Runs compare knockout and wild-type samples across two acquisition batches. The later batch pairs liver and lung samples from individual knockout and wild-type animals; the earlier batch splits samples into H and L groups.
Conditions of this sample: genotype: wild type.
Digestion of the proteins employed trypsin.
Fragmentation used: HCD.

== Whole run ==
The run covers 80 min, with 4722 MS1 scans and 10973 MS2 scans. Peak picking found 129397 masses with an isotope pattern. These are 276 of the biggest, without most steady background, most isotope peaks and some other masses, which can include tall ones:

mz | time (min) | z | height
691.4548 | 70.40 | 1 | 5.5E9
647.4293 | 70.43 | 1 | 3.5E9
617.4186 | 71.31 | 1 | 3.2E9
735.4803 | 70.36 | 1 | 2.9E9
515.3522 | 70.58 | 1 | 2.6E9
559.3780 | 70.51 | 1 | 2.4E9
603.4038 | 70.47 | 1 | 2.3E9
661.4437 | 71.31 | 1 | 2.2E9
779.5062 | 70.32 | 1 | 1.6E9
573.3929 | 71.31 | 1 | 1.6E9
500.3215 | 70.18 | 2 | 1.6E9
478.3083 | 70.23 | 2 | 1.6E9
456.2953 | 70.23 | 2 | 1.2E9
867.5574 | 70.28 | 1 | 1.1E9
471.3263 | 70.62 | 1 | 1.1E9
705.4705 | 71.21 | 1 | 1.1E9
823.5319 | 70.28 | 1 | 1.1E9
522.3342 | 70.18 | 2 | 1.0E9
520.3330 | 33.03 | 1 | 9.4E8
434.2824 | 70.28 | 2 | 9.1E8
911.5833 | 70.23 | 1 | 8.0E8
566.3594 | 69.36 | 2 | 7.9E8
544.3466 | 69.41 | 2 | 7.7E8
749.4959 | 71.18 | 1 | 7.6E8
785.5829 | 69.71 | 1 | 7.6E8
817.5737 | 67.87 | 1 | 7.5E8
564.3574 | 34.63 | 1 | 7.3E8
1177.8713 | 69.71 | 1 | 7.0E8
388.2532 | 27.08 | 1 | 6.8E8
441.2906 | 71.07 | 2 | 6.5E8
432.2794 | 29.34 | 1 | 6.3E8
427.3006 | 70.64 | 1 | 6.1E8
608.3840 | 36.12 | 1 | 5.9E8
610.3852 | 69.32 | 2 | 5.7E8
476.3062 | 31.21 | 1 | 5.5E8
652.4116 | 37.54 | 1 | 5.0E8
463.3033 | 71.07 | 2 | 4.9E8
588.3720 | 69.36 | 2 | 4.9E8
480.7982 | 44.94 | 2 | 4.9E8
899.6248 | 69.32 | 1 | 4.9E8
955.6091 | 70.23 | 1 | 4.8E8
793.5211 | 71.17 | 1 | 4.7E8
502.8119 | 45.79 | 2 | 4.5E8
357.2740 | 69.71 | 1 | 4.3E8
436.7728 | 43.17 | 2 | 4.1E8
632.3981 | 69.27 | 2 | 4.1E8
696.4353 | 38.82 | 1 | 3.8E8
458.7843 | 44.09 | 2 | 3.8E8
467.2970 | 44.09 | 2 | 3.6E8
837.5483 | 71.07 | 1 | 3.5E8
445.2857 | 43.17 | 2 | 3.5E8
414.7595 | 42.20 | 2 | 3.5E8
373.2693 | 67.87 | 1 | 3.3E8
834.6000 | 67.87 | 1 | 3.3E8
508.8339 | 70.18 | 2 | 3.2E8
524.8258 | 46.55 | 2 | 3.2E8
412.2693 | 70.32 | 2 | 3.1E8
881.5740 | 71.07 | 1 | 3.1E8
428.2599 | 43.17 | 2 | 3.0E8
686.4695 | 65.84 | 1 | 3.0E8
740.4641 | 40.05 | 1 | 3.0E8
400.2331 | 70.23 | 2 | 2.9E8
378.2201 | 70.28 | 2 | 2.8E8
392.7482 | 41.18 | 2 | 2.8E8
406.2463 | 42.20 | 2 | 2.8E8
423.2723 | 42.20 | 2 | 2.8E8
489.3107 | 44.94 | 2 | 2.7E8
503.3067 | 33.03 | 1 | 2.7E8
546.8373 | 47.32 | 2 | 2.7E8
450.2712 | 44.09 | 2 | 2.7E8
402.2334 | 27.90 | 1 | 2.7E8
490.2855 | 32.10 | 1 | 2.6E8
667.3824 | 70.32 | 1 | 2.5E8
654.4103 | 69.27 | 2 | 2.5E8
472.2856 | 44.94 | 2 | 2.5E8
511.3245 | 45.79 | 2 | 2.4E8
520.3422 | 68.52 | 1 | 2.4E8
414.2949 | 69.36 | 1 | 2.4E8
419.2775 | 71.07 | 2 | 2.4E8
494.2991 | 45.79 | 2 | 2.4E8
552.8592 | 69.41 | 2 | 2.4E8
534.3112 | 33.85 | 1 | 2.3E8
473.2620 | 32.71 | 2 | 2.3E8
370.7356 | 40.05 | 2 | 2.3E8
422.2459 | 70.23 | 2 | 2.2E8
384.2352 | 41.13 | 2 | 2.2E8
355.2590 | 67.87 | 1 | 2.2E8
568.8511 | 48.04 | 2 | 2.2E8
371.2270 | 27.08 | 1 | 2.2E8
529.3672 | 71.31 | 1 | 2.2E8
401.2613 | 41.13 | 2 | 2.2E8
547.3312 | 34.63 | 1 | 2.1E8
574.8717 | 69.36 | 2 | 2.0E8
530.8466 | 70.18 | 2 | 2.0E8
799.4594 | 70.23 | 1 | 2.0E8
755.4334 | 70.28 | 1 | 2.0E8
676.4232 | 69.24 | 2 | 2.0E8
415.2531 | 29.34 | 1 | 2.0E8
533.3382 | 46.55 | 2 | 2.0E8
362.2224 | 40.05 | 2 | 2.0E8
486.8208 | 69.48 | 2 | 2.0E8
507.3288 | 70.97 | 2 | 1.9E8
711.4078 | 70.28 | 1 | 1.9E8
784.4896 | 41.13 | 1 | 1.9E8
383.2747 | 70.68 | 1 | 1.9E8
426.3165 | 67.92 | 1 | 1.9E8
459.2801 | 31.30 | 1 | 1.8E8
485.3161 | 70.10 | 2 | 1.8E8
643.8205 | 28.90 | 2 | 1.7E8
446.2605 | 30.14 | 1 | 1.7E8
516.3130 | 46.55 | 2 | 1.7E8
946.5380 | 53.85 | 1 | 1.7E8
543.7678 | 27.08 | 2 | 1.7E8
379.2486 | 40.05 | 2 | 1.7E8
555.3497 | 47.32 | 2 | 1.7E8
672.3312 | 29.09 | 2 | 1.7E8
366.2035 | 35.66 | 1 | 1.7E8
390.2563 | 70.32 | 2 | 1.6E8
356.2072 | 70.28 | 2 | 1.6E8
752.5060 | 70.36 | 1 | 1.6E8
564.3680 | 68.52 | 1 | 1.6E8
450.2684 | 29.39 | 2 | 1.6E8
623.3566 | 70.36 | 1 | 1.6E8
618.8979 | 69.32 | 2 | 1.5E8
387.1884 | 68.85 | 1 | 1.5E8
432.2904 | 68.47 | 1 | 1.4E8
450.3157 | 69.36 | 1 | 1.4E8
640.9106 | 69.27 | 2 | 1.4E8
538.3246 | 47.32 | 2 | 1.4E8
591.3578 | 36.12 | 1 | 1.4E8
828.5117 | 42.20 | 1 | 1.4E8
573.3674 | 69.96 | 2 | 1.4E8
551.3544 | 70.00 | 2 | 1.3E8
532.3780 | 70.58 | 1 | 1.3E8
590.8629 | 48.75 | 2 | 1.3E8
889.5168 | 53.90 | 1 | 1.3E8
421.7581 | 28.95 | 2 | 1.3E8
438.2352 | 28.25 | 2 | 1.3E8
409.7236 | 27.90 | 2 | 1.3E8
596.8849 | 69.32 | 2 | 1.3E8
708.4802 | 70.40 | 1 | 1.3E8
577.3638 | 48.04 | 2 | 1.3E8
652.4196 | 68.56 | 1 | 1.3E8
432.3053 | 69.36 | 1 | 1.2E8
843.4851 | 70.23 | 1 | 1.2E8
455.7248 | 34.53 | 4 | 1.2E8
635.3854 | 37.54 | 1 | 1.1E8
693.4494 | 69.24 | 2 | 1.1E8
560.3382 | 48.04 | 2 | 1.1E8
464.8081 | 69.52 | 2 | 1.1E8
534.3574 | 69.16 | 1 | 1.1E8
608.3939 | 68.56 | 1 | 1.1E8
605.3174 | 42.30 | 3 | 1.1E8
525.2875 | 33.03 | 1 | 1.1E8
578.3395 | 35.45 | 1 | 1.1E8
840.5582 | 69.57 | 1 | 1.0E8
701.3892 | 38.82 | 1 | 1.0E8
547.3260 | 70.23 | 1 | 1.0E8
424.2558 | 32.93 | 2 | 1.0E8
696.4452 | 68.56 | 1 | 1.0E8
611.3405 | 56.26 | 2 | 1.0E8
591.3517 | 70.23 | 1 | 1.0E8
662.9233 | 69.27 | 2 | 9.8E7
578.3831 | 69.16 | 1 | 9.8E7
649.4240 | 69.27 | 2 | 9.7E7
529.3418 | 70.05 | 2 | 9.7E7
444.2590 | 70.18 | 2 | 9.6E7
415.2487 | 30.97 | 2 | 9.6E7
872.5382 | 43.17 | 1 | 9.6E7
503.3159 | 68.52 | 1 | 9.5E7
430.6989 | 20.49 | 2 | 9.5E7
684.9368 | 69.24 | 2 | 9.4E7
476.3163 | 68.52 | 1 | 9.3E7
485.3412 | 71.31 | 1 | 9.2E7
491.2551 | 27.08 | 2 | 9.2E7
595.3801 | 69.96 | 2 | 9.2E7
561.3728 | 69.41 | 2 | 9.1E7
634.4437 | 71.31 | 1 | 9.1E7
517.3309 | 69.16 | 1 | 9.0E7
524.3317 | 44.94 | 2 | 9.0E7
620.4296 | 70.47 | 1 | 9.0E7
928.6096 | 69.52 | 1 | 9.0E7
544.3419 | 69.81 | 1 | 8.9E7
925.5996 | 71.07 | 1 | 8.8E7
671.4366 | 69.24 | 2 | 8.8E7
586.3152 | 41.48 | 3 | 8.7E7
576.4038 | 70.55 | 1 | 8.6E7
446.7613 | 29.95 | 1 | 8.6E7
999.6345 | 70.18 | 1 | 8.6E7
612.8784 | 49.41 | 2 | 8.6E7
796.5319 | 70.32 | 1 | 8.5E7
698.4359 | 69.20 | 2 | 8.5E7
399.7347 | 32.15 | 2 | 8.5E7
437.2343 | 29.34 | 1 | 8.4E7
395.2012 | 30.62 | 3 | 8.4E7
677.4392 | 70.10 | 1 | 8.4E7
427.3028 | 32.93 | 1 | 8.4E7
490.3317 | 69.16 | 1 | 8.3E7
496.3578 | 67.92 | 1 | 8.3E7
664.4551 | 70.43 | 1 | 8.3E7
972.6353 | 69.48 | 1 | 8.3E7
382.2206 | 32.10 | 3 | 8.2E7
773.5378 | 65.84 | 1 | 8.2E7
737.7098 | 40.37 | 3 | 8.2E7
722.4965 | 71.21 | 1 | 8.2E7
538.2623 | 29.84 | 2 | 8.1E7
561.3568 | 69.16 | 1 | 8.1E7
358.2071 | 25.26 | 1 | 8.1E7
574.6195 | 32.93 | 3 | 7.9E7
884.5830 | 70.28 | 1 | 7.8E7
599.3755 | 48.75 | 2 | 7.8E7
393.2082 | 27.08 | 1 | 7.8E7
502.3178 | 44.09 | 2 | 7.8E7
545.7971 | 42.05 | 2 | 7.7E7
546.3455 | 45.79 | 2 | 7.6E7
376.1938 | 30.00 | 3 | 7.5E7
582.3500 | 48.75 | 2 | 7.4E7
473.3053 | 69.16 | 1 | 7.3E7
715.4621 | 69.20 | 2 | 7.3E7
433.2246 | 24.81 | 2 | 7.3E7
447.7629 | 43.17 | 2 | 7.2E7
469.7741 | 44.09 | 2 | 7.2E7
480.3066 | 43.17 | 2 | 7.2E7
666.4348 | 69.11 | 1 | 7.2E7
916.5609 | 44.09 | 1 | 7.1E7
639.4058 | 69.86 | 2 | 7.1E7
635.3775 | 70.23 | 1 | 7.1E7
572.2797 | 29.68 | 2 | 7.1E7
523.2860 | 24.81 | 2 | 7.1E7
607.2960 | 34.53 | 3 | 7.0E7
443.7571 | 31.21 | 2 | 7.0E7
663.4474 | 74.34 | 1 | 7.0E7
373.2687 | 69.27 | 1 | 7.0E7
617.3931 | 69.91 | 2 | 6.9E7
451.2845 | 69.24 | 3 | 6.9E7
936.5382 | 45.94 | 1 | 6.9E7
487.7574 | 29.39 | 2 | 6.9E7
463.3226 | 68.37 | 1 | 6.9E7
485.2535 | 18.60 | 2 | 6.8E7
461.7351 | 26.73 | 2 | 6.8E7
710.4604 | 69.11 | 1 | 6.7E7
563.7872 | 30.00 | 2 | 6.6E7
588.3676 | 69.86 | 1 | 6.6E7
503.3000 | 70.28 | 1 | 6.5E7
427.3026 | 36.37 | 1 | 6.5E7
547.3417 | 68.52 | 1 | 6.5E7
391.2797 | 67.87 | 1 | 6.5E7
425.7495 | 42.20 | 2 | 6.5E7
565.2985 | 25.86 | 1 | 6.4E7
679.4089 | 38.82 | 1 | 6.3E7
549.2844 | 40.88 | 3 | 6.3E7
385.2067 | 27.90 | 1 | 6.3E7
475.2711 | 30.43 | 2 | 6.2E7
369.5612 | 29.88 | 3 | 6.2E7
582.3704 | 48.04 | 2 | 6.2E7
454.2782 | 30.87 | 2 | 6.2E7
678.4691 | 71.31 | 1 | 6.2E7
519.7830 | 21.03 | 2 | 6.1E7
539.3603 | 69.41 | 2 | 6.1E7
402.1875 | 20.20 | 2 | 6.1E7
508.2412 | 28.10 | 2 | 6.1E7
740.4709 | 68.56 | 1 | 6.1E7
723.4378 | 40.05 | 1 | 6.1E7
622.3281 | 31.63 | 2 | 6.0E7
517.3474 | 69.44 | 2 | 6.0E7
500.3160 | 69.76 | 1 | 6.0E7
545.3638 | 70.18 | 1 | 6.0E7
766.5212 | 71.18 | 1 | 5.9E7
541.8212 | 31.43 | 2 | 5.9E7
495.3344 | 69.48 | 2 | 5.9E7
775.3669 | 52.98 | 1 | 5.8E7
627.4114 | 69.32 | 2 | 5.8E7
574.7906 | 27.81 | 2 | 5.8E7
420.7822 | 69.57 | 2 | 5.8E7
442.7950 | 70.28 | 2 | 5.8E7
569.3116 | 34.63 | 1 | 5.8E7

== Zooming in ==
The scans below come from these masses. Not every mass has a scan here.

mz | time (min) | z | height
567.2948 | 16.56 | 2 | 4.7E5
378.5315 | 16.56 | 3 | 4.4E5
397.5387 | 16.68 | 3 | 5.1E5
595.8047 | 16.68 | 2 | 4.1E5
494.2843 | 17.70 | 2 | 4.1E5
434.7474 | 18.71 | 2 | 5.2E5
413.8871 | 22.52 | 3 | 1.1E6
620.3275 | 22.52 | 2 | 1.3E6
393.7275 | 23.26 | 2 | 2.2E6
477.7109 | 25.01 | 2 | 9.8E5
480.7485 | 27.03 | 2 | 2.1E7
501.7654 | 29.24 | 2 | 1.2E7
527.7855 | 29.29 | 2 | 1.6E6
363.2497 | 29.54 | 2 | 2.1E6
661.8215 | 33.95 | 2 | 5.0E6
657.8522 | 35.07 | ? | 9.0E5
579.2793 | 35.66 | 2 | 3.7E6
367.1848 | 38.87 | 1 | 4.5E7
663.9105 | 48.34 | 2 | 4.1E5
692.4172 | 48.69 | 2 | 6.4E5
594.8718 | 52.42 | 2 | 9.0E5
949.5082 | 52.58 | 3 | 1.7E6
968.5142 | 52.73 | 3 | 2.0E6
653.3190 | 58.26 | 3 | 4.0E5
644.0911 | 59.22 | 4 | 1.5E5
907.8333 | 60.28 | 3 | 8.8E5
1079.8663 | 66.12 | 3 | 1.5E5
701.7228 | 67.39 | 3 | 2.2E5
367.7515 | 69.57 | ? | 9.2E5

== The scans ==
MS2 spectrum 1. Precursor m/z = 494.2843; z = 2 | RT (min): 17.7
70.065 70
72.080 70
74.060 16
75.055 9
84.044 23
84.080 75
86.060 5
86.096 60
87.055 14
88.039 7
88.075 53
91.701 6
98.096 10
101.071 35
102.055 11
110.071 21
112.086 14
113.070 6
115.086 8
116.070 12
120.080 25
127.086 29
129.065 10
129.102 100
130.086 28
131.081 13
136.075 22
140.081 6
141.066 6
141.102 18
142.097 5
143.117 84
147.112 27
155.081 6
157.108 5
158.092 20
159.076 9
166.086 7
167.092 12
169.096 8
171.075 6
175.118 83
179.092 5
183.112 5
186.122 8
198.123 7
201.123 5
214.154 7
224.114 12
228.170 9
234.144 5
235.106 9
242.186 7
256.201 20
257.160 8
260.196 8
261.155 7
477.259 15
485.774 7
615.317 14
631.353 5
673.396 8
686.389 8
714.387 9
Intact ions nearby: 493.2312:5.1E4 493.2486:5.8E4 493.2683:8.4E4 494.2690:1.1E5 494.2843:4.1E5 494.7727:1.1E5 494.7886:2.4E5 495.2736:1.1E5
Peak labels: -
Candidate: unidentified

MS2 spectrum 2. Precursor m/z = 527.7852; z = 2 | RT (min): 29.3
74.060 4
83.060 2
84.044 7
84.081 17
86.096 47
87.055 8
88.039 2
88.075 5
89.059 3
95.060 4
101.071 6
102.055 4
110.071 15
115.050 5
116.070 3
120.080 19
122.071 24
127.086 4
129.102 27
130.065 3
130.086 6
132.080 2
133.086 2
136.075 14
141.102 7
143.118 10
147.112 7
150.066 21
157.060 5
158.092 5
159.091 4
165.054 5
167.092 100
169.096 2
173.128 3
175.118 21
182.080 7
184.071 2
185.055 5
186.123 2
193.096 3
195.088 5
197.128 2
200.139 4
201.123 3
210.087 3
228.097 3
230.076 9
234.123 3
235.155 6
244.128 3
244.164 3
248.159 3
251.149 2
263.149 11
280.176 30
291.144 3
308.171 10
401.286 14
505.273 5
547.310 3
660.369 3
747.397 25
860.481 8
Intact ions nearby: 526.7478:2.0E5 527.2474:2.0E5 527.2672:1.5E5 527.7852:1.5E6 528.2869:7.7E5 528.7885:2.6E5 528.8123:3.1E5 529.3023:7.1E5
Peak labels:
m/z 86.10: L/I immonium
m/z 88.04: D immonium
m/z 110.07: H immonium
m/z 158.09: y1-NH3
m/z 167.09: a1
m/z 173.13: int. LS-CO
m/z 175.12: y1
m/z 195.09: b1
m/z 201.12: int. LS
m/z 280.18: a2
m/z 308.17: b2
m/z 401.29: y3
m/z 660.37: y6
m/z 747.40: y7
m/z 860.48: y8
Candidate: (cam)-HLSSGDLLR, probability 70%; H(cam)LSSGDLLR, probability 20%

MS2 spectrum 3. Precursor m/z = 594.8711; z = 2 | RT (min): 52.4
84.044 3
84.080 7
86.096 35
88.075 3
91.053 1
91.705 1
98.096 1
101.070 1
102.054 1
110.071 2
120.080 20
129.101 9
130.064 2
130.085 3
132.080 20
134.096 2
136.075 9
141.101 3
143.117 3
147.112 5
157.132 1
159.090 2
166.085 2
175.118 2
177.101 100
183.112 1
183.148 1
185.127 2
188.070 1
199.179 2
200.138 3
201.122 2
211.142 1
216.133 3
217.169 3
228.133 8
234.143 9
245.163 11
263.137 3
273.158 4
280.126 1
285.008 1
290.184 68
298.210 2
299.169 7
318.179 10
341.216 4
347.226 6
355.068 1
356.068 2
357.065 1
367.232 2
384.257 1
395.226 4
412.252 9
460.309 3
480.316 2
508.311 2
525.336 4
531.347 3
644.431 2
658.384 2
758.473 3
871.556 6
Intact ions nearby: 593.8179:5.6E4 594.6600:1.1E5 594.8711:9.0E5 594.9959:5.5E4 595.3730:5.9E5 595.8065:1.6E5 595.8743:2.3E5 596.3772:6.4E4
Peak labels:
m/z 84.08: K-NH3 immonium
m/z 86.10: L/I immonium
m/z 120.08: F immonium
m/z 129.10: y1-H2O
m/z 130.09: y1-NH3
m/z 147.11: y1
m/z 157.13: int. LA-CO
m/z 177.10: a1
m/z 183.11: int. IS-H2O
m/z 185.13: int. LA
m/z 200.14: int. LN-CO
m/z 201.12: int. IS
m/z 216.13: y2-H2O
m/z 228.13: int. LN
m/z 234.14: y2
m/z 290.18: a2
m/z 298.21: int. LAI
m/z 299.17: int. NLA
m/z 318.18: b2
m/z 341.22: int. LLN
m/z 347.23: y3
m/z 412.25: int. LNLA
m/z 460.31: y4
m/z 531.35: y5
m/z 644.43: y6
m/z 658.38: b5
m/z 758.47: y7
m/z 871.56: y8
Candidate: (cam)-FLLNLAIISK, probability 75%; something else, probability 25%

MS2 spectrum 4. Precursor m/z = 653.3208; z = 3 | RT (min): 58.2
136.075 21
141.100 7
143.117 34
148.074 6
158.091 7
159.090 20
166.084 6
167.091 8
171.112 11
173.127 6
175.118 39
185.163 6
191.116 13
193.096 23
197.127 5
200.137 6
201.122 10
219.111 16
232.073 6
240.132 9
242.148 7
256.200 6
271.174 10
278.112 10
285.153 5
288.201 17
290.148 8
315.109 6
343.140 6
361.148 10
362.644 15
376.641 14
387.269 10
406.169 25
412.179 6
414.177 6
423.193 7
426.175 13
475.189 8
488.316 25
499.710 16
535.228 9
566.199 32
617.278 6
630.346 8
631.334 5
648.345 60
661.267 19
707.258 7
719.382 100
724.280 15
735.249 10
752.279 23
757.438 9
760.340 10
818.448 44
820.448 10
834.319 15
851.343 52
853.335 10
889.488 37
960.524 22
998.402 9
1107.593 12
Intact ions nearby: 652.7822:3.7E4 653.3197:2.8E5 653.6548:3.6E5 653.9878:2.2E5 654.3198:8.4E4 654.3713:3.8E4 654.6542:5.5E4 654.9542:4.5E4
Peak labels:
m/z 136.08: Y immonium
m/z 143.12: int. AV-CO
m/z 158.09: y1-NH3
m/z 159.09: W immonium
m/z 171.11: int. AV
m/z 173.13: int. TV-CO
m/z 175.12: y1
m/z 191.12: int. FA-CO
m/z 193.10: a1
m/z 201.12: int. TV
m/z 219.11: int. FA
m/z 232.07: int. AC(cam)
m/z 242.15: int. AAV
m/z 271.17: y2-NH3
m/z 278.11: b2
m/z 288.20: y2
m/z 290.15: int. FAA
m/z 387.27: y3
m/z 406.17: b3
m/z 488.32: y4
m/z 566.20: b4
m/z 648.35: y5
m/z 719.38: y6
m/z 724.28: a5
m/z 735.25: b5-NH3
m/z 752.28: b5
m/z 818.45: y7
m/z 834.32: b6-NH3
m/z 851.34: b6
m/z 889.49: y8
m/z 960.52: y9
m/z 1107.59: y10
Candidate: (cam)-YGQC(cam)WVFAAVAC(cam)TVLR, probability 55%; something else, probability 45%

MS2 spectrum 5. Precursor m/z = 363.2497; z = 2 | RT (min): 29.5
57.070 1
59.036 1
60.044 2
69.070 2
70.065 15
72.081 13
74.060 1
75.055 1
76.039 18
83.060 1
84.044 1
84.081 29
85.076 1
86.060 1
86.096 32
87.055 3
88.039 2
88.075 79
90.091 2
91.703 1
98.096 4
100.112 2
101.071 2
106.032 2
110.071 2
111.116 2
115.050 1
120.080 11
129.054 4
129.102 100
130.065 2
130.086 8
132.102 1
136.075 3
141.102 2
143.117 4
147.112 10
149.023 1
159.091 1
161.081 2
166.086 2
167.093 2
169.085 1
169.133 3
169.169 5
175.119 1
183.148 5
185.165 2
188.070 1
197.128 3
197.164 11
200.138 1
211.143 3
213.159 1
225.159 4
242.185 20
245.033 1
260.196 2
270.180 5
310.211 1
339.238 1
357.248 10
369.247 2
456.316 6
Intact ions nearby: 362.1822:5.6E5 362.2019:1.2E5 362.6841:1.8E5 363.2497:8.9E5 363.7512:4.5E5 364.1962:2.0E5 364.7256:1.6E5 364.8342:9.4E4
Peak labels: -
Candidate: no peptide assigned

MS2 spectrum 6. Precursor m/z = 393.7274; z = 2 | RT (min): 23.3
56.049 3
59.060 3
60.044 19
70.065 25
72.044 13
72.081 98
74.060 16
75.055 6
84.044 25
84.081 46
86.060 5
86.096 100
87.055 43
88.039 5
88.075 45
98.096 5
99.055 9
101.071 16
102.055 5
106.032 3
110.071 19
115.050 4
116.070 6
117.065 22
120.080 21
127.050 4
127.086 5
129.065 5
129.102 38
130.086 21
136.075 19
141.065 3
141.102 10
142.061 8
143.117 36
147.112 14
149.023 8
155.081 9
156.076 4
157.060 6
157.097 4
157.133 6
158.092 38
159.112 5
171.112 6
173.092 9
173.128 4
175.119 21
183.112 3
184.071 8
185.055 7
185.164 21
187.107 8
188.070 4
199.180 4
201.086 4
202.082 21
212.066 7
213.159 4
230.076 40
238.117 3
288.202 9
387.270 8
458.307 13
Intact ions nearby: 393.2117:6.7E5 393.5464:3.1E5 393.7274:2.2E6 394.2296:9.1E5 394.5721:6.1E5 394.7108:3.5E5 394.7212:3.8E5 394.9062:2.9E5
Peak labels:
m/z 72.08: V immonium
m/z 86.10: L/I immonium
m/z 87.06: a1
m/z 88.04: D immonium
m/z 115.05: b1
m/z 158.09: y1-NH3
m/z 175.12: y1
m/z 202.08: a2
m/z 212.07: b2-H2O
m/z 230.08: b2
m/z 288.20: y2
m/z 387.27: y3
m/z 458.31: y4
Candidate: (cam)-GDVAVIR, probability 75%; GD(cam)VAVIR, probability 5%; something else, probability 20%

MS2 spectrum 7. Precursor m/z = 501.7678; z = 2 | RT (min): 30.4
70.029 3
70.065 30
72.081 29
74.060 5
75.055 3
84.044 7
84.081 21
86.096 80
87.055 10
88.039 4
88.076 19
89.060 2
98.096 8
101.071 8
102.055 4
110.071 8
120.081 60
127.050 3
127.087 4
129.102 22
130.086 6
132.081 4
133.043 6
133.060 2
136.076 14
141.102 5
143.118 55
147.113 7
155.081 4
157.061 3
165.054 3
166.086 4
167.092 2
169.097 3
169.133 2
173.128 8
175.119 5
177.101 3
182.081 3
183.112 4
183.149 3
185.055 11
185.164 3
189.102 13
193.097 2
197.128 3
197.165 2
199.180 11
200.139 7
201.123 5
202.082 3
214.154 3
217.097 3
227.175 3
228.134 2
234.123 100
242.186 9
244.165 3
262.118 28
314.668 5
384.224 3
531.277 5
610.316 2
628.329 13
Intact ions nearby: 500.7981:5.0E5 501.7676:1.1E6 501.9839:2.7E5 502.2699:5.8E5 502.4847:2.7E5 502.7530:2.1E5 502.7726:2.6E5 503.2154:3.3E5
Peak labels:
m/z 70.07: P immonium
m/z 84.04: E-H2O immonium
m/z 84.08: K-NH3 immonium
m/z 86.10: L/I immonium
m/z 87.06: a1
m/z 102.06: E immonium
m/z 120.08: F immonium
m/z 129.10: y1-H2O
m/z 130.09: y1-NH3
m/z 141.10: int. PA-CO
m/z 147.11: y1
m/z 169.10: int. PA
m/z 234.12: a2
m/z 262.12: b2
m/z 314.67: y6(2+)
m/z 531.28: y5
m/z 610.32: y6-H2O
m/z 628.33: y6
Candidate: (cam)-GFLPPASEK, probability 45%; something else, probability 55%

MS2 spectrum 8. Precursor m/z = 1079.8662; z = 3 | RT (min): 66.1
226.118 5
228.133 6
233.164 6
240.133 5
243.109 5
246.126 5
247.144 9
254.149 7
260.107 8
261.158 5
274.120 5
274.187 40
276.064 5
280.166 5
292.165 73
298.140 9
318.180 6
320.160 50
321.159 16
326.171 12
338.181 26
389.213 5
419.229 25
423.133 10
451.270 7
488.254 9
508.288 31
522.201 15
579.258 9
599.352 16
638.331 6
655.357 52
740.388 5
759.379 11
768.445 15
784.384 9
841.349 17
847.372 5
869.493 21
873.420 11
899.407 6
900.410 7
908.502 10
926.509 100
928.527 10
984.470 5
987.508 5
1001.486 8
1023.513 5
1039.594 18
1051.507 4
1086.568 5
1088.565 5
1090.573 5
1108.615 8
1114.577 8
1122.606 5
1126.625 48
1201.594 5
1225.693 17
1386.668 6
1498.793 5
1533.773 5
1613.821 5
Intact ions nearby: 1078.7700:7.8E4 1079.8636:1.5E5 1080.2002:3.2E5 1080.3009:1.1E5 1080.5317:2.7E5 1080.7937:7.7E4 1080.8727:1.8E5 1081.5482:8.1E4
Peak labels:
m/z 228.13: int. NI
m/z 233.16: int. IF-CO
m/z 246.13: int. C(cam)L-CO
m/z 260.11: int. VC(cam)
m/z 261.16: int. IF
m/z 274.12: int. C(cam)L
m/z 276.06: int. DC(cam)
m/z 292.17: a2
m/z 318.18: int. IFG
m/z 320.16: b2
m/z 321.16: y2-NH3
m/z 326.17: int. DPL
m/z 338.18: y2
m/z 419.23: b3
m/z 423.13: int. C(cam)FD
m/z 451.27: y3
m/z 508.29: y4
m/z 522.20: int. VC(cam)FD
m/z 579.26: b4
m/z 638.33: y5-NH3
m/z 655.36: y5
m/z 768.45: y6
m/z 841.35: b6
m/z 869.49: y7
m/z 908.50: y8-H2O
m/z 926.51: y8
m/z 1039.59: y9
m/z 1051.51: b8
m/z 1108.62: y10-H2O
m/z 1126.63: y10
m/z 1225.69: y11
m/z 1498.79: y13
m/z 1613.82: y14
Candidate: (cam)-YVVC(cam)FDPLDGSSNIDC(cam)LVSIGTIFGIYR, probability 40%; something else, probability 60%

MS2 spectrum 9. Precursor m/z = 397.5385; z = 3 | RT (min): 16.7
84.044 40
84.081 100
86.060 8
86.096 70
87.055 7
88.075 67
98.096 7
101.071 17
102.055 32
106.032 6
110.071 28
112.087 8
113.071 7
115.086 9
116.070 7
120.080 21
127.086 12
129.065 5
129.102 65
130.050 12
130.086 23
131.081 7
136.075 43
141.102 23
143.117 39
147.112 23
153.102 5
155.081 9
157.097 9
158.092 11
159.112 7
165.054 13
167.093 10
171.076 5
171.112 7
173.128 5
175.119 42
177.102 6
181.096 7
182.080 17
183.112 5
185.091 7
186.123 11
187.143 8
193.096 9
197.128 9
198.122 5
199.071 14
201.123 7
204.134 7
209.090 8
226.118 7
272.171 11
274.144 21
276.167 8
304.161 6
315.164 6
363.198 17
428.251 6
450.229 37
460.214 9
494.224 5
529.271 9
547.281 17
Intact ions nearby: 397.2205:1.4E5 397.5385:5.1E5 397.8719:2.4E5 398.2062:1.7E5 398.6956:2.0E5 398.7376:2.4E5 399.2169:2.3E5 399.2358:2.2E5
Peak labels:
m/z 84.04: E-H2O immonium
m/z 84.08: K-NH3 immonium
m/z 86.10: L/I immonium
m/z 102.06: E immonium
m/z 112.09: R-NH3 immonium
m/z 158.09: y1-NH3
m/z 175.12: y1
m/z 186.12: b1
m/z 274.14: y5(2+)
m/z 276.17: y2
m/z 315.16: b2
m/z 363.20: y3
m/z 428.25: b3
m/z 450.23: y4
m/z 529.27: y5-H2O
m/z 547.28: y5
Candidate: (cam)-KELSEPSSTR, probability 65%; KE(cam)LSEPSSTR, probability 20%; something else, probability 15%

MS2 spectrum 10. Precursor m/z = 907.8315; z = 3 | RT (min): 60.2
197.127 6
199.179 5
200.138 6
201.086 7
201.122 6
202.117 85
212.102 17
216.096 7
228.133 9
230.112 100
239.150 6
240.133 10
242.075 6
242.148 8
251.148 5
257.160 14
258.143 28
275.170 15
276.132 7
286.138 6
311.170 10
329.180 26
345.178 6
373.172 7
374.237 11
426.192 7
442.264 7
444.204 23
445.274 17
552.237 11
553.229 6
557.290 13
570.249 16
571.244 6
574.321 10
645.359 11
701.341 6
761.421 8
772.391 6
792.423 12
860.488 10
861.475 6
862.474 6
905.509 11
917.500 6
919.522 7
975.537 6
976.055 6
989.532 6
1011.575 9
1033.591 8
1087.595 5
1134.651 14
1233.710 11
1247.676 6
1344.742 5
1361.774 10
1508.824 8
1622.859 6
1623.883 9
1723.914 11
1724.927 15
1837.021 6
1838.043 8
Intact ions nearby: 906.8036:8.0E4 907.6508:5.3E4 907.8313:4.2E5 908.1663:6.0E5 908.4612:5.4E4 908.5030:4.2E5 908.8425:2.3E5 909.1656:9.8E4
Peak labels:
m/z 200.14: int. QV-CO
m/z 201.09: int. AE
m/z 201.12: int. VT
m/z 202.12: a2
m/z 212.10: b2-H2O
m/z 216.10: int. TN
m/z 228.13: int. QV
m/z 230.11: b2
m/z 242.15: int. GIA
m/z 257.16: y2-H2O
m/z 258.14: y2-NH3
m/z 275.17: y2
m/z 276.13: int. FQ
m/z 286.14: int. AVD
m/z 311.17: b3-H2O
m/z 329.18: b3
m/z 373.17: int. AVDS
m/z 374.24: y3
m/z 426.19: b4-H2O
m/z 442.26: int. LLTN
m/z 444.20: b4
m/z 445.27: y4
m/z 557.29: y5-NH3
m/z 570.25: b6-H2O
m/z 574.32: y5
m/z 645.36: y6
m/z 701.34: b7
m/z 772.39: b8
m/z 792.42: y7
m/z 862.47: y15(2+)
m/z 905.51: y8
m/z 975.54: y17(2+)
m/z 1033.59: y9
m/z 1087.60: y20-NH3(2+)
m/z 1134.65: y10
m/z 1233.71: y11
m/z 1344.74: y12-NH3
m/z 1361.77: y12
m/z 1508.82: y13
m/z 1622.86: y14
m/z 1723.91: y15
m/z 1724.93: y15 isotope
m/z 1837.02: y16
Candidate: (cam)-TAVDSGIALLTNFQVTKLFAEAVQK, probability 75%; something else, probability 25%

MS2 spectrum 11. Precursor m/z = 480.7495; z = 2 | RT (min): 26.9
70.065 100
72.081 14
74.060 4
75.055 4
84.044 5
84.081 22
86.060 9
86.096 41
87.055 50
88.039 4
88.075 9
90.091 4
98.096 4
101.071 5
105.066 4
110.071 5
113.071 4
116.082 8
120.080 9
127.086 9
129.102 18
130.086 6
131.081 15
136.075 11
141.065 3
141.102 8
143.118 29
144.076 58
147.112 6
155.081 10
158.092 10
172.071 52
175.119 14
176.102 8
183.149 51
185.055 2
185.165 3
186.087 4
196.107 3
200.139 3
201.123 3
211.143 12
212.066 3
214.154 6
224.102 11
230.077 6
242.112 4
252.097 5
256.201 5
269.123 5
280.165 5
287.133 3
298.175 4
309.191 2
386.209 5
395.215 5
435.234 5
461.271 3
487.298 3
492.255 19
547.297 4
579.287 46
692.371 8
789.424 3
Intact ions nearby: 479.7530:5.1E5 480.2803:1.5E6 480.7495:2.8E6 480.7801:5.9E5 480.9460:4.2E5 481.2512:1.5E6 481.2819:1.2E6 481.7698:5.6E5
Peak labels:
m/z 70.07: P immonium
m/z 86.10: L/I immonium
m/z 87.06: a1
m/z 127.09: int. GP-CO
m/z 136.08: Y immonium
m/z 144.08: a2
m/z 155.08: int. GP
m/z 158.09: y1-NH3
m/z 172.07: b2
m/z 175.12: y1
m/z 183.15: int. PL-CO
m/z 201.12: int. LS
m/z 211.14: int. PL
m/z 224.10: int. SGP-H2O
m/z 242.11: int. SGP
m/z 269.12: b3
m/z 280.17: int. PLS-H2O
m/z 298.18: int. PLS
m/z 386.21: y7-H2O(2+)
m/z 395.22: y7(2+)
m/z 435.23: y3
m/z 492.26: y4
m/z 579.29: y5
m/z 692.37: y6
m/z 789.42: y7
Candidate: (cam)-GGPLSGPYR, probability 65%; something else, probability 35%

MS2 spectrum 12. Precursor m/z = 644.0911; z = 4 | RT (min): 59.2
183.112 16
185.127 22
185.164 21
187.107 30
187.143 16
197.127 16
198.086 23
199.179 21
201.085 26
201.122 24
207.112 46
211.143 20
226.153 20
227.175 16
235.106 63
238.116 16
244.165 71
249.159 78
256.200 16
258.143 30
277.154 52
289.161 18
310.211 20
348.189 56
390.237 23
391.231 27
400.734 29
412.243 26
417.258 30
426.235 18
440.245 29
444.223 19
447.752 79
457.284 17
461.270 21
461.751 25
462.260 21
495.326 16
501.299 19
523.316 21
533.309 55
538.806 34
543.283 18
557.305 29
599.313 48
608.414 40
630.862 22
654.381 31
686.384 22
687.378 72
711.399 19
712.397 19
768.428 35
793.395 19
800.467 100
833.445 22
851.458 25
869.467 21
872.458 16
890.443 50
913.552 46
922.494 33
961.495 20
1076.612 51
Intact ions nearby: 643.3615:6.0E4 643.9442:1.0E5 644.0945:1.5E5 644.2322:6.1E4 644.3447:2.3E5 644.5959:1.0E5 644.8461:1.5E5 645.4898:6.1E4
Peak labels: -
Candidate: not identified

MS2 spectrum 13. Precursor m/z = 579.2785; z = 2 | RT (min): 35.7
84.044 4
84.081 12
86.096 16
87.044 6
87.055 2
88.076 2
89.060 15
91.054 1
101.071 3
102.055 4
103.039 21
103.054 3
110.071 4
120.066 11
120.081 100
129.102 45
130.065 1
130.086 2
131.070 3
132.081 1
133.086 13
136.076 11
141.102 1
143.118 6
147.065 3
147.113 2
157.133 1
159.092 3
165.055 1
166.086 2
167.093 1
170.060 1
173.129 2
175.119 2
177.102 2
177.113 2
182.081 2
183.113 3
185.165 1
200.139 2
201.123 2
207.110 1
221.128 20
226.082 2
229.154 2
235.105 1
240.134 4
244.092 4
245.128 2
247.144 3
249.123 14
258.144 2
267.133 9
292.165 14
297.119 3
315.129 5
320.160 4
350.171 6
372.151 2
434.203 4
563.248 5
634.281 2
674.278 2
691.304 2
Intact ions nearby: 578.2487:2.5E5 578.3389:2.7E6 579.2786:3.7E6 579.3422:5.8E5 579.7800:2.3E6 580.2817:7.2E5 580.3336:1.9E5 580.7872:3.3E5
Peak labels:
m/z 84.04: E-H2O immonium
m/z 87.06: N immonium
m/z 102.06: y1-H2O
m/z 120.07: y1
m/z 120.08: F immonium
m/z 129.10: a1
m/z 136.08: Y immonium
m/z 173.13: int. VT-CO
m/z 183.11: int. VT-H2O
m/z 201.12: int. VT
m/z 226.08: int. NE-H2O
m/z 240.13: int. GVT-H2O
m/z 244.09: int. NE
m/z 249.12: y2-H2O
m/z 258.14: int. GVT
m/z 267.13: y2
m/z 292.17: a2
m/z 297.12: int. NEA-H2O
m/z 315.13: int. NEA
m/z 320.16: b2
m/z 350.17: y3-H2O
m/z 372.15: int. NEAG
m/z 434.20: b3
m/z 563.25: b4
m/z 634.28: b5
m/z 674.28: b6-NH3
m/z 691.30: b6
Candidate: (cam)-VYNEAGVTFT, probability 75%; something else, probability 25%

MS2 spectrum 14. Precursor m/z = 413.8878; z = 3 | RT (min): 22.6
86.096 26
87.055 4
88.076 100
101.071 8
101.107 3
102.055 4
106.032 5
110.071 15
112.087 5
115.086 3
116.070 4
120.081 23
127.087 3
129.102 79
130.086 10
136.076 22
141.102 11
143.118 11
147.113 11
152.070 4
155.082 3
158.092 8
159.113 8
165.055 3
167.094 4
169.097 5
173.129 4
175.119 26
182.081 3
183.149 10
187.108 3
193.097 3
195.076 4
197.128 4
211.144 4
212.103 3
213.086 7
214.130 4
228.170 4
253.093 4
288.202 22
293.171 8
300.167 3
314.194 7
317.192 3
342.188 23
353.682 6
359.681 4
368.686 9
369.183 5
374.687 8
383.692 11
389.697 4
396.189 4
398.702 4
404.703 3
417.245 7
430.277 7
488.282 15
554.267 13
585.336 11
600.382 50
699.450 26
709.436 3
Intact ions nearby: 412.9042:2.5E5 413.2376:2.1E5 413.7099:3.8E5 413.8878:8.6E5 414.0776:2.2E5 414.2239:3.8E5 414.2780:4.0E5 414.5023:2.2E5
Peak labels:
m/z 86.10: L/I immonium
m/z 101.07: Q immonium
m/z 102.06: E immonium
m/z 112.09: R-NH3 immonium
m/z 158.09: y1-NH3
m/z 175.12: y1
m/z 214.13: b1
m/z 288.20: y2
m/z 293.17: y5(2+)
m/z 314.19: a2
m/z 342.19: b2
m/z 417.25: y3
m/z 488.28: y4
m/z 554.27: b4
m/z 585.34: y5
Candidate: (cam)-RQPDTPAELR, probability 85%; something else, probability 15%

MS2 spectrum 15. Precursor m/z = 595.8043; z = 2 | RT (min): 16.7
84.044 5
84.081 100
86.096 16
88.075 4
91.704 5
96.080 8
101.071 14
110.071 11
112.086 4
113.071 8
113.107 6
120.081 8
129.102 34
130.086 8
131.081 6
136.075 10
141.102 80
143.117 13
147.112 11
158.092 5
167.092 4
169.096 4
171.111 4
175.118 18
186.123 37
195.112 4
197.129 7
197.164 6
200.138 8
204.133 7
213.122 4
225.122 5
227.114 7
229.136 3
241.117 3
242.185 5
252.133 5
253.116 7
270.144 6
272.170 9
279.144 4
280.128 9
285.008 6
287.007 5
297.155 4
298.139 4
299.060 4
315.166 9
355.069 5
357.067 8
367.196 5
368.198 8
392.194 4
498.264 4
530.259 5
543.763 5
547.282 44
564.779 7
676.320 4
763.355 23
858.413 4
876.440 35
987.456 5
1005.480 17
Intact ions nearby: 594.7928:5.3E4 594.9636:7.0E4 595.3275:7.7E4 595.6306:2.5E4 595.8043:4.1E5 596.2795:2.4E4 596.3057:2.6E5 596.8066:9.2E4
Peak labels:
m/z 84.04: E-H2O immonium
m/z 84.08: K-NH3 immonium
m/z 86.10: L/I immonium
m/z 112.09: R-NH3 immonium
m/z 158.09: y1-NH3
m/z 175.12: y1
m/z 186.12: b1
m/z 297.16: b2-H2O
m/z 298.14: b2-NH3
m/z 315.17: b2
m/z 530.26: y5-NH3
m/z 547.28: y5
m/z 676.32: y6
m/z 763.36: y7
m/z 876.44: y8
m/z 1005.48: y9
Candidate: (cam)-KELSEPSSTR, probability 80%; K(cam)ELSEPSSTR, probability 5%

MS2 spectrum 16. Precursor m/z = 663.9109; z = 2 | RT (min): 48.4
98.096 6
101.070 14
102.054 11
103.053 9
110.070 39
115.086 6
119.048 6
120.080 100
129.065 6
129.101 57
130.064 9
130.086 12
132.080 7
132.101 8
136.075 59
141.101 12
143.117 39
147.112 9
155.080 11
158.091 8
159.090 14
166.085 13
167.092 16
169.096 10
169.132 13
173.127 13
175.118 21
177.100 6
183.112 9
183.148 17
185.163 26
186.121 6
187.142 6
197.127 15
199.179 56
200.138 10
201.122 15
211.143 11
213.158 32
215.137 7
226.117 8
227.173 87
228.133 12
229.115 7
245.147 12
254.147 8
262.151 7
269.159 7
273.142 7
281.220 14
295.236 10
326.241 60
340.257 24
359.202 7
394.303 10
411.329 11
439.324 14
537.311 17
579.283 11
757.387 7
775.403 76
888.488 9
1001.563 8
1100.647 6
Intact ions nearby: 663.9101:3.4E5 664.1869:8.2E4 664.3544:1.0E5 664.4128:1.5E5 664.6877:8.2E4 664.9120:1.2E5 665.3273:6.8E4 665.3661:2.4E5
Peak labels:
m/z 136.08: Y immonium
m/z 158.09: y1-NH3
m/z 175.12: y1
m/z 199.18: a2
m/z 227.17: b2
m/z 254.15: int. PVG
m/z 262.15: y2
m/z 326.24: b3
m/z 359.20: y3
m/z 411.33: a4
m/z 439.32: b4
m/z 579.28: y5
m/z 757.39: y7-H2O
m/z 775.40: y7
m/z 888.49: y8
m/z 1001.56: y9
m/z 1100.65: y10
Candidate: LLVLLPVGYPSR, probability 99%

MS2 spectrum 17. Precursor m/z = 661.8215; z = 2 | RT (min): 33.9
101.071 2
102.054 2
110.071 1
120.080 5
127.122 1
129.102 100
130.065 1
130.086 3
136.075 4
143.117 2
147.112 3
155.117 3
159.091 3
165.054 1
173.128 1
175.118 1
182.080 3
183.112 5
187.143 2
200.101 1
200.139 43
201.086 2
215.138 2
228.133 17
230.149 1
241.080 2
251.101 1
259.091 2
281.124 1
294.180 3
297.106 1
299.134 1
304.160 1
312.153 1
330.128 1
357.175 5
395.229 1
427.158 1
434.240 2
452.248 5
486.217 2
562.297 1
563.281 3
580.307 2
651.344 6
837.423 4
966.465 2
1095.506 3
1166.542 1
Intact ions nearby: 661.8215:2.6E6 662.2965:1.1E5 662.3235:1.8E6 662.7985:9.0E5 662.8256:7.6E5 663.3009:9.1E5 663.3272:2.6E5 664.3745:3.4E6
Peak labels:
m/z 101.07: Q immonium
m/z 102.05: E immonium
m/z 120.08: F immonium
m/z 129.10: a1
m/z 130.09: y1-NH3
m/z 147.11: y1
m/z 159.09: W immonium
m/z 200.10: int. AQ
m/z 200.14: a2
m/z 201.09: int. AE
m/z 228.13: b2
m/z 241.08: int. EE-H2O
m/z 259.09: int. EE
m/z 294.18: y2
m/z 330.13: int. AEE
m/z 357.18: b3
m/z 395.23: y3
m/z 434.24: y4-H2O
m/z 452.25: y4
m/z 486.22: b4
m/z 562.30: y5-H2O
m/z 563.28: y5-NH3
m/z 580.31: y5
m/z 651.34: y6
m/z 837.42: y7
m/z 966.47: y8
m/z 1095.51: y9
m/z 1166.54: y10
Candidate: (cam)-VAEEWAQGTFK, probability 90%

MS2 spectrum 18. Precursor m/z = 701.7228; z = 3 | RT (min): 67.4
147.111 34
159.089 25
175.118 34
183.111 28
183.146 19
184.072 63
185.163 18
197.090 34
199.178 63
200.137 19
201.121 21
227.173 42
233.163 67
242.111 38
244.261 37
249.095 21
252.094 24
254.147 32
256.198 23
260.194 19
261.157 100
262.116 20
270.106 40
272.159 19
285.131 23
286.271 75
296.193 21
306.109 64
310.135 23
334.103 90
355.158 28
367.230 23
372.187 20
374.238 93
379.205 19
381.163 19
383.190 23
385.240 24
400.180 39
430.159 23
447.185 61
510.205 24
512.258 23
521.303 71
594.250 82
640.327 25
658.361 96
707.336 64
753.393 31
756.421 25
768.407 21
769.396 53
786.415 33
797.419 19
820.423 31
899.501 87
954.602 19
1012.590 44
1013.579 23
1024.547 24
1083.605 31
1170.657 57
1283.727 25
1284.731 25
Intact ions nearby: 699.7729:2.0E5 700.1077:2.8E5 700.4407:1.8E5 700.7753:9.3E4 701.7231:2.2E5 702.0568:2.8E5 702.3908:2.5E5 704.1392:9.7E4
Peak labels:
m/z 147.11: y1
m/z 183.11: int. LS-H2O
m/z 199.18: int. LL-CO
m/z 201.12: int. LS
m/z 227.17: int. LL
m/z 254.15: int. LSA-H2O
m/z 260.19: y2
m/z 261.16: y4(2+)
m/z 262.12: int. FN
m/z 270.11: b2-CH4SO
m/z 272.16: int. LSA
m/z 285.13: int. HF
m/z 306.11: a2
m/z 334.10: b2
m/z 374.24: y3
m/z 379.21: int. LQH
m/z 383.19: b3-CH4SO
m/z 385.24: int. LLSA
m/z 447.19: b3
m/z 512.26: int. HFNL
m/z 521.30: y4
m/z 594.25: b4
m/z 658.36: y5
m/z 707.34: b5
m/z 756.42: b6-CH4SO
m/z 769.40: y6-NH3
m/z 786.42: y6
m/z 820.42: b6
m/z 899.50: y7
m/z 1012.59: y8
m/z 1083.61: y9
m/z 1170.66: y10
m/z 1283.73: y11
m/z 1284.73: y11 isotope
Candidate: (cam)-M(ox)ELFLLLSAILQHFNLK, probability 40%; something else, probability 60%

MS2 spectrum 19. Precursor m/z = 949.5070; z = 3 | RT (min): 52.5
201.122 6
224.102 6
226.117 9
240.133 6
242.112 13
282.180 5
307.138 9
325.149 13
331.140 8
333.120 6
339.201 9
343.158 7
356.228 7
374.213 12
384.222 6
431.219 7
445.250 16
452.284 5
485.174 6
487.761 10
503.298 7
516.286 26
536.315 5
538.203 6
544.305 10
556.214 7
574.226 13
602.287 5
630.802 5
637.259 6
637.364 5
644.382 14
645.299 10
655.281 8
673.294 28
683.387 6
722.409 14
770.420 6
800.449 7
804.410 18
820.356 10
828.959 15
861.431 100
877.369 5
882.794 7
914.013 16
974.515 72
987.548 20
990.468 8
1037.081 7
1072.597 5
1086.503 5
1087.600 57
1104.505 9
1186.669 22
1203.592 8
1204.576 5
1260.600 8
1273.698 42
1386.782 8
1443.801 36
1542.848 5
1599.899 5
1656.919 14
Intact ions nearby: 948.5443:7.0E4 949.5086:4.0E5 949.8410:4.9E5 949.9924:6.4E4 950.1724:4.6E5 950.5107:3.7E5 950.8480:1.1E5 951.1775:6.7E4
Peak labels:
m/z 201.12: b2
m/z 224.10: int. PGS-H2O
m/z 242.11: int. PGS
m/z 331.14: int. C(cam)AV
m/z 333.12: int. TC(cam)A
m/z 343.16: int. TPGS
m/z 374.21: y4
m/z 431.22: y9(2+)
m/z 445.25: y5
m/z 487.76: y10(2+)
m/z 516.29: y6
m/z 544.31: y11(2+)
m/z 574.23: int. PGSTC(cam)A
m/z 644.38: y7
m/z 722.41: y15(2+)
m/z 800.45: y17(2+)
m/z 804.41: y8
m/z 828.96: y18(2+)
m/z 861.43: y9
m/z 882.79: y28(3+)
m/z 914.01: y20(2+)
m/z 974.52: y10
m/z 987.55: y21(2+)
m/z 1037.08: y22(2+)
m/z 1072.60: y23(2+)
m/z 1087.60: y11
m/z 1186.67: y12
m/z 1273.70: y13
m/z 1386.78: y14
m/z 1443.80: y15
m/z 1599.90: y17
m/z 1656.92: y18
Candidate: VTPGSTC(cam)AVFGLGGVGLSVIIGC(cam)KAAGAAR, probability 99%

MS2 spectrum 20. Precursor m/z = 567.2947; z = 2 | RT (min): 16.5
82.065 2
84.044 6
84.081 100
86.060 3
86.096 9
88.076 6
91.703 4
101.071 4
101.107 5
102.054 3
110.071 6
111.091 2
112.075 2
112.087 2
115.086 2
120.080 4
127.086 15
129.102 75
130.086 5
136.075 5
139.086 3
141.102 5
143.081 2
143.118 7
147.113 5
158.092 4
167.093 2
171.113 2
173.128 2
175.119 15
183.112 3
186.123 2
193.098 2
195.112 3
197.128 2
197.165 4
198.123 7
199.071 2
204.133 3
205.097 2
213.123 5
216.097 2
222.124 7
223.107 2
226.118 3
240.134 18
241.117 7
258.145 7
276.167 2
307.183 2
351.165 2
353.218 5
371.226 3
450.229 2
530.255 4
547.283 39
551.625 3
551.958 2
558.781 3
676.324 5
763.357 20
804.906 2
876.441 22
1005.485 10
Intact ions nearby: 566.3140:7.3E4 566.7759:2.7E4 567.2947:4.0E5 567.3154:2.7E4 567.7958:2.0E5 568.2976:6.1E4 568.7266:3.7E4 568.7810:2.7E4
Peak labels:
m/z 84.04: E-H2O immonium
m/z 84.08: K-NH3 immonium
m/z 86.10: L/I immonium
m/z 101.11: a1
m/z 102.05: E immonium
m/z 112.09: R-NH3 immonium
m/z 158.09: y1-NH3
m/z 175.12: y1
m/z 240.13: b2-H2O
m/z 241.12: b2-NH3
m/z 258.15: b2
m/z 276.17: y2
m/z 353.22: b3-H2O
m/z 371.23: b3
m/z 450.23: y4
m/z 530.26: y5-NH3
m/z 547.28: y5
m/z 558.78: prec-NH3(2+)
m/z 676.32: y6
m/z 763.36: y7
m/z 876.44: y8
m/z 1005.49: y9
Candidate: KELSEPSSTR, probability 99%

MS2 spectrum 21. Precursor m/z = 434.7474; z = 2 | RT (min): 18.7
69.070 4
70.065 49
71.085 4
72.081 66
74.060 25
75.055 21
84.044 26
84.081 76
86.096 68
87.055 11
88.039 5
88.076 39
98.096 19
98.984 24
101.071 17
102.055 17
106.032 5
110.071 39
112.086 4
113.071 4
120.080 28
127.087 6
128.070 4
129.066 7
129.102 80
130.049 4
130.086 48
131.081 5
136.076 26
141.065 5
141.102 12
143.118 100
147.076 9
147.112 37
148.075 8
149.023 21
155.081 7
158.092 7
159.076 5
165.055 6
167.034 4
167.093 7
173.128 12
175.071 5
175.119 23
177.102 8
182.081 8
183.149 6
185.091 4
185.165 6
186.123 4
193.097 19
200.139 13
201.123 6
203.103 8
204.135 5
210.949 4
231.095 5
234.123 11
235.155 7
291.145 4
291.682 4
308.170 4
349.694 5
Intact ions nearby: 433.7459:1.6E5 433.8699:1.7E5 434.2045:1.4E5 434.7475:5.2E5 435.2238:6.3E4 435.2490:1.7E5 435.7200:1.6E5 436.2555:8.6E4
Peak labels: -
Candidate: not identified

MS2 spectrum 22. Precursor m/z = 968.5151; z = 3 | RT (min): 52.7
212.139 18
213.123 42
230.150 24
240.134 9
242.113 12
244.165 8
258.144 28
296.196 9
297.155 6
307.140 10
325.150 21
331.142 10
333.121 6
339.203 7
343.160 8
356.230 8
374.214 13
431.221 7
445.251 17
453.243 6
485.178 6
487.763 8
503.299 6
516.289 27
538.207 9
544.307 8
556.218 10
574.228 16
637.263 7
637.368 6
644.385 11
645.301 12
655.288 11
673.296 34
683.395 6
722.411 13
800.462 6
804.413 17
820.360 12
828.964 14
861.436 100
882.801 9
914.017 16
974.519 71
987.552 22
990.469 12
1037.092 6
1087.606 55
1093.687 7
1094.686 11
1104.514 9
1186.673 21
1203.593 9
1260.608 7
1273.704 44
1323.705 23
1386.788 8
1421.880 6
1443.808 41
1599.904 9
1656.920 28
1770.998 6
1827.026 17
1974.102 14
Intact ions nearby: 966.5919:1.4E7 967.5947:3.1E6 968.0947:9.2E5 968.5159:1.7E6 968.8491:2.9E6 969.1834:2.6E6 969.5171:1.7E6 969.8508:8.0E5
Peak labels: -
Candidate: no confident match

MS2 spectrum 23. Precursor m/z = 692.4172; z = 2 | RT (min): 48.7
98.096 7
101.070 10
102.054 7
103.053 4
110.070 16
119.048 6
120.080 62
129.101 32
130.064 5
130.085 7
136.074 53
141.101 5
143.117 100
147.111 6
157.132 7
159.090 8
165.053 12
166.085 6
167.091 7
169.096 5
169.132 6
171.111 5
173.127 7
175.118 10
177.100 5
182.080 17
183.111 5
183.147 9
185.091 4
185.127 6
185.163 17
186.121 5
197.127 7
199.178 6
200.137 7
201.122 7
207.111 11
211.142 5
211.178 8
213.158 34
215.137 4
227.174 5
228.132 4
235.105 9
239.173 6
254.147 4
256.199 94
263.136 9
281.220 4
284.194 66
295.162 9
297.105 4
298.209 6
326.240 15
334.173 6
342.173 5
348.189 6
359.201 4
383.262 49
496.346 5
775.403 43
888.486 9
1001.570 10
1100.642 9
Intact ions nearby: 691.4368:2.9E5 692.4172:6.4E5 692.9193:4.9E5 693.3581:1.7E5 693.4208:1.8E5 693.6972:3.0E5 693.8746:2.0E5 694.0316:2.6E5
Relative to scan 16, the neutral mass is about 57.01 Da heavier. Shared peaks include that scan's y1, y3, y7, y8, y9 and y10. Moved by the same mass: scan 16's b2 to 284.19, b3 to 383.26, b4 to 496.35.
Peak labels:
m/z 136.07: Y immonium
m/z 143.12: a1
m/z 169.13: int. PV-CO
m/z 171.11: b1
m/z 175.12: y1
m/z 183.15: int. LP-CO
m/z 185.09: int. PS
m/z 185.16: int. LV-CO
m/z 197.13: int. PV
m/z 199.18: int. LL-CO
m/z 211.14: int. LP
m/z 213.16: int. LV
m/z 227.17: int. LL
m/z 254.15: int. PVG
m/z 256.20: a2
m/z 284.19: b2
m/z 326.24: int. LVL
m/z 342.17: y3-NH3
m/z 359.20: y3
m/z 383.26: b3
m/z 496.35: b4
m/z 775.40: y7
m/z 888.49: y8
m/z 1001.57: y9
m/z 1100.64: y10
Candidate: (cam)-LLVLLPVGYPSR, probability 85%; something else, probability 15%

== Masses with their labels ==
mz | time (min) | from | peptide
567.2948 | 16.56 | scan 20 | KELSEPSSTR
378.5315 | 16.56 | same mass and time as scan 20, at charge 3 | KELSEPSSTR
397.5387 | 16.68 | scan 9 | (cam)-KELSEPSSTR (site uncertain)
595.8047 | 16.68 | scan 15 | (cam)-KELSEPSSTR (site uncertain)
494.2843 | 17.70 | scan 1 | no label
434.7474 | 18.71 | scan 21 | no label
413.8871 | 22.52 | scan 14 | (cam)-RQPDTPAELR
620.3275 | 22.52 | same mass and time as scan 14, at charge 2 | (cam)-RQPDTPAELR
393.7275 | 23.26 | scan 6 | (cam)-GDVAVIR (uncertain)
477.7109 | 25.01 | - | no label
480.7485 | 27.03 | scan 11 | (cam)-GGPLSGPYR (uncertain)
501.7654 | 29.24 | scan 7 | (cam)-GFLPPASEK (only a guess)
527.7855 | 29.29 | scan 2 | (cam)-HLSSGDLLR (site uncertain)
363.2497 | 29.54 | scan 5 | no label
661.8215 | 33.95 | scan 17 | (cam)-VAEEWAQGTFK
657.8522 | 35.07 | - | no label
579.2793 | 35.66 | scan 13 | (cam)-VYNEAGVTFT (uncertain)
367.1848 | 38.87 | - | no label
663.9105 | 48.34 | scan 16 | LLVLLPVGYPSR
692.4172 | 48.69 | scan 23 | (cam)-LLVLLPVGYPSR
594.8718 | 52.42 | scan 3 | (cam)-FLLNLAIISK (uncertain)
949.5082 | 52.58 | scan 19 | VTPGSTC(cam)AVFGLGGVGLSVIIGC(cam)KAAGAAR
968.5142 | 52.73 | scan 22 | no label
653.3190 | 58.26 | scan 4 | (cam)-YGQC(cam)WVFAAVAC(cam)TVLR (uncertain)
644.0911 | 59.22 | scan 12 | no label
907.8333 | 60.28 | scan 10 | (cam)-TAVDSGIALLTNFQVTKLFAEAVQK (uncertain)
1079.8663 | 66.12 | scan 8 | (cam)-YVVC(cam)FDPLDGSSNIDC(cam)LVSIGTIFGIYR (only a guess)
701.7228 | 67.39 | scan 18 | (cam)-M(ox)ELFLLLSAILQHFNLK (only a guess)
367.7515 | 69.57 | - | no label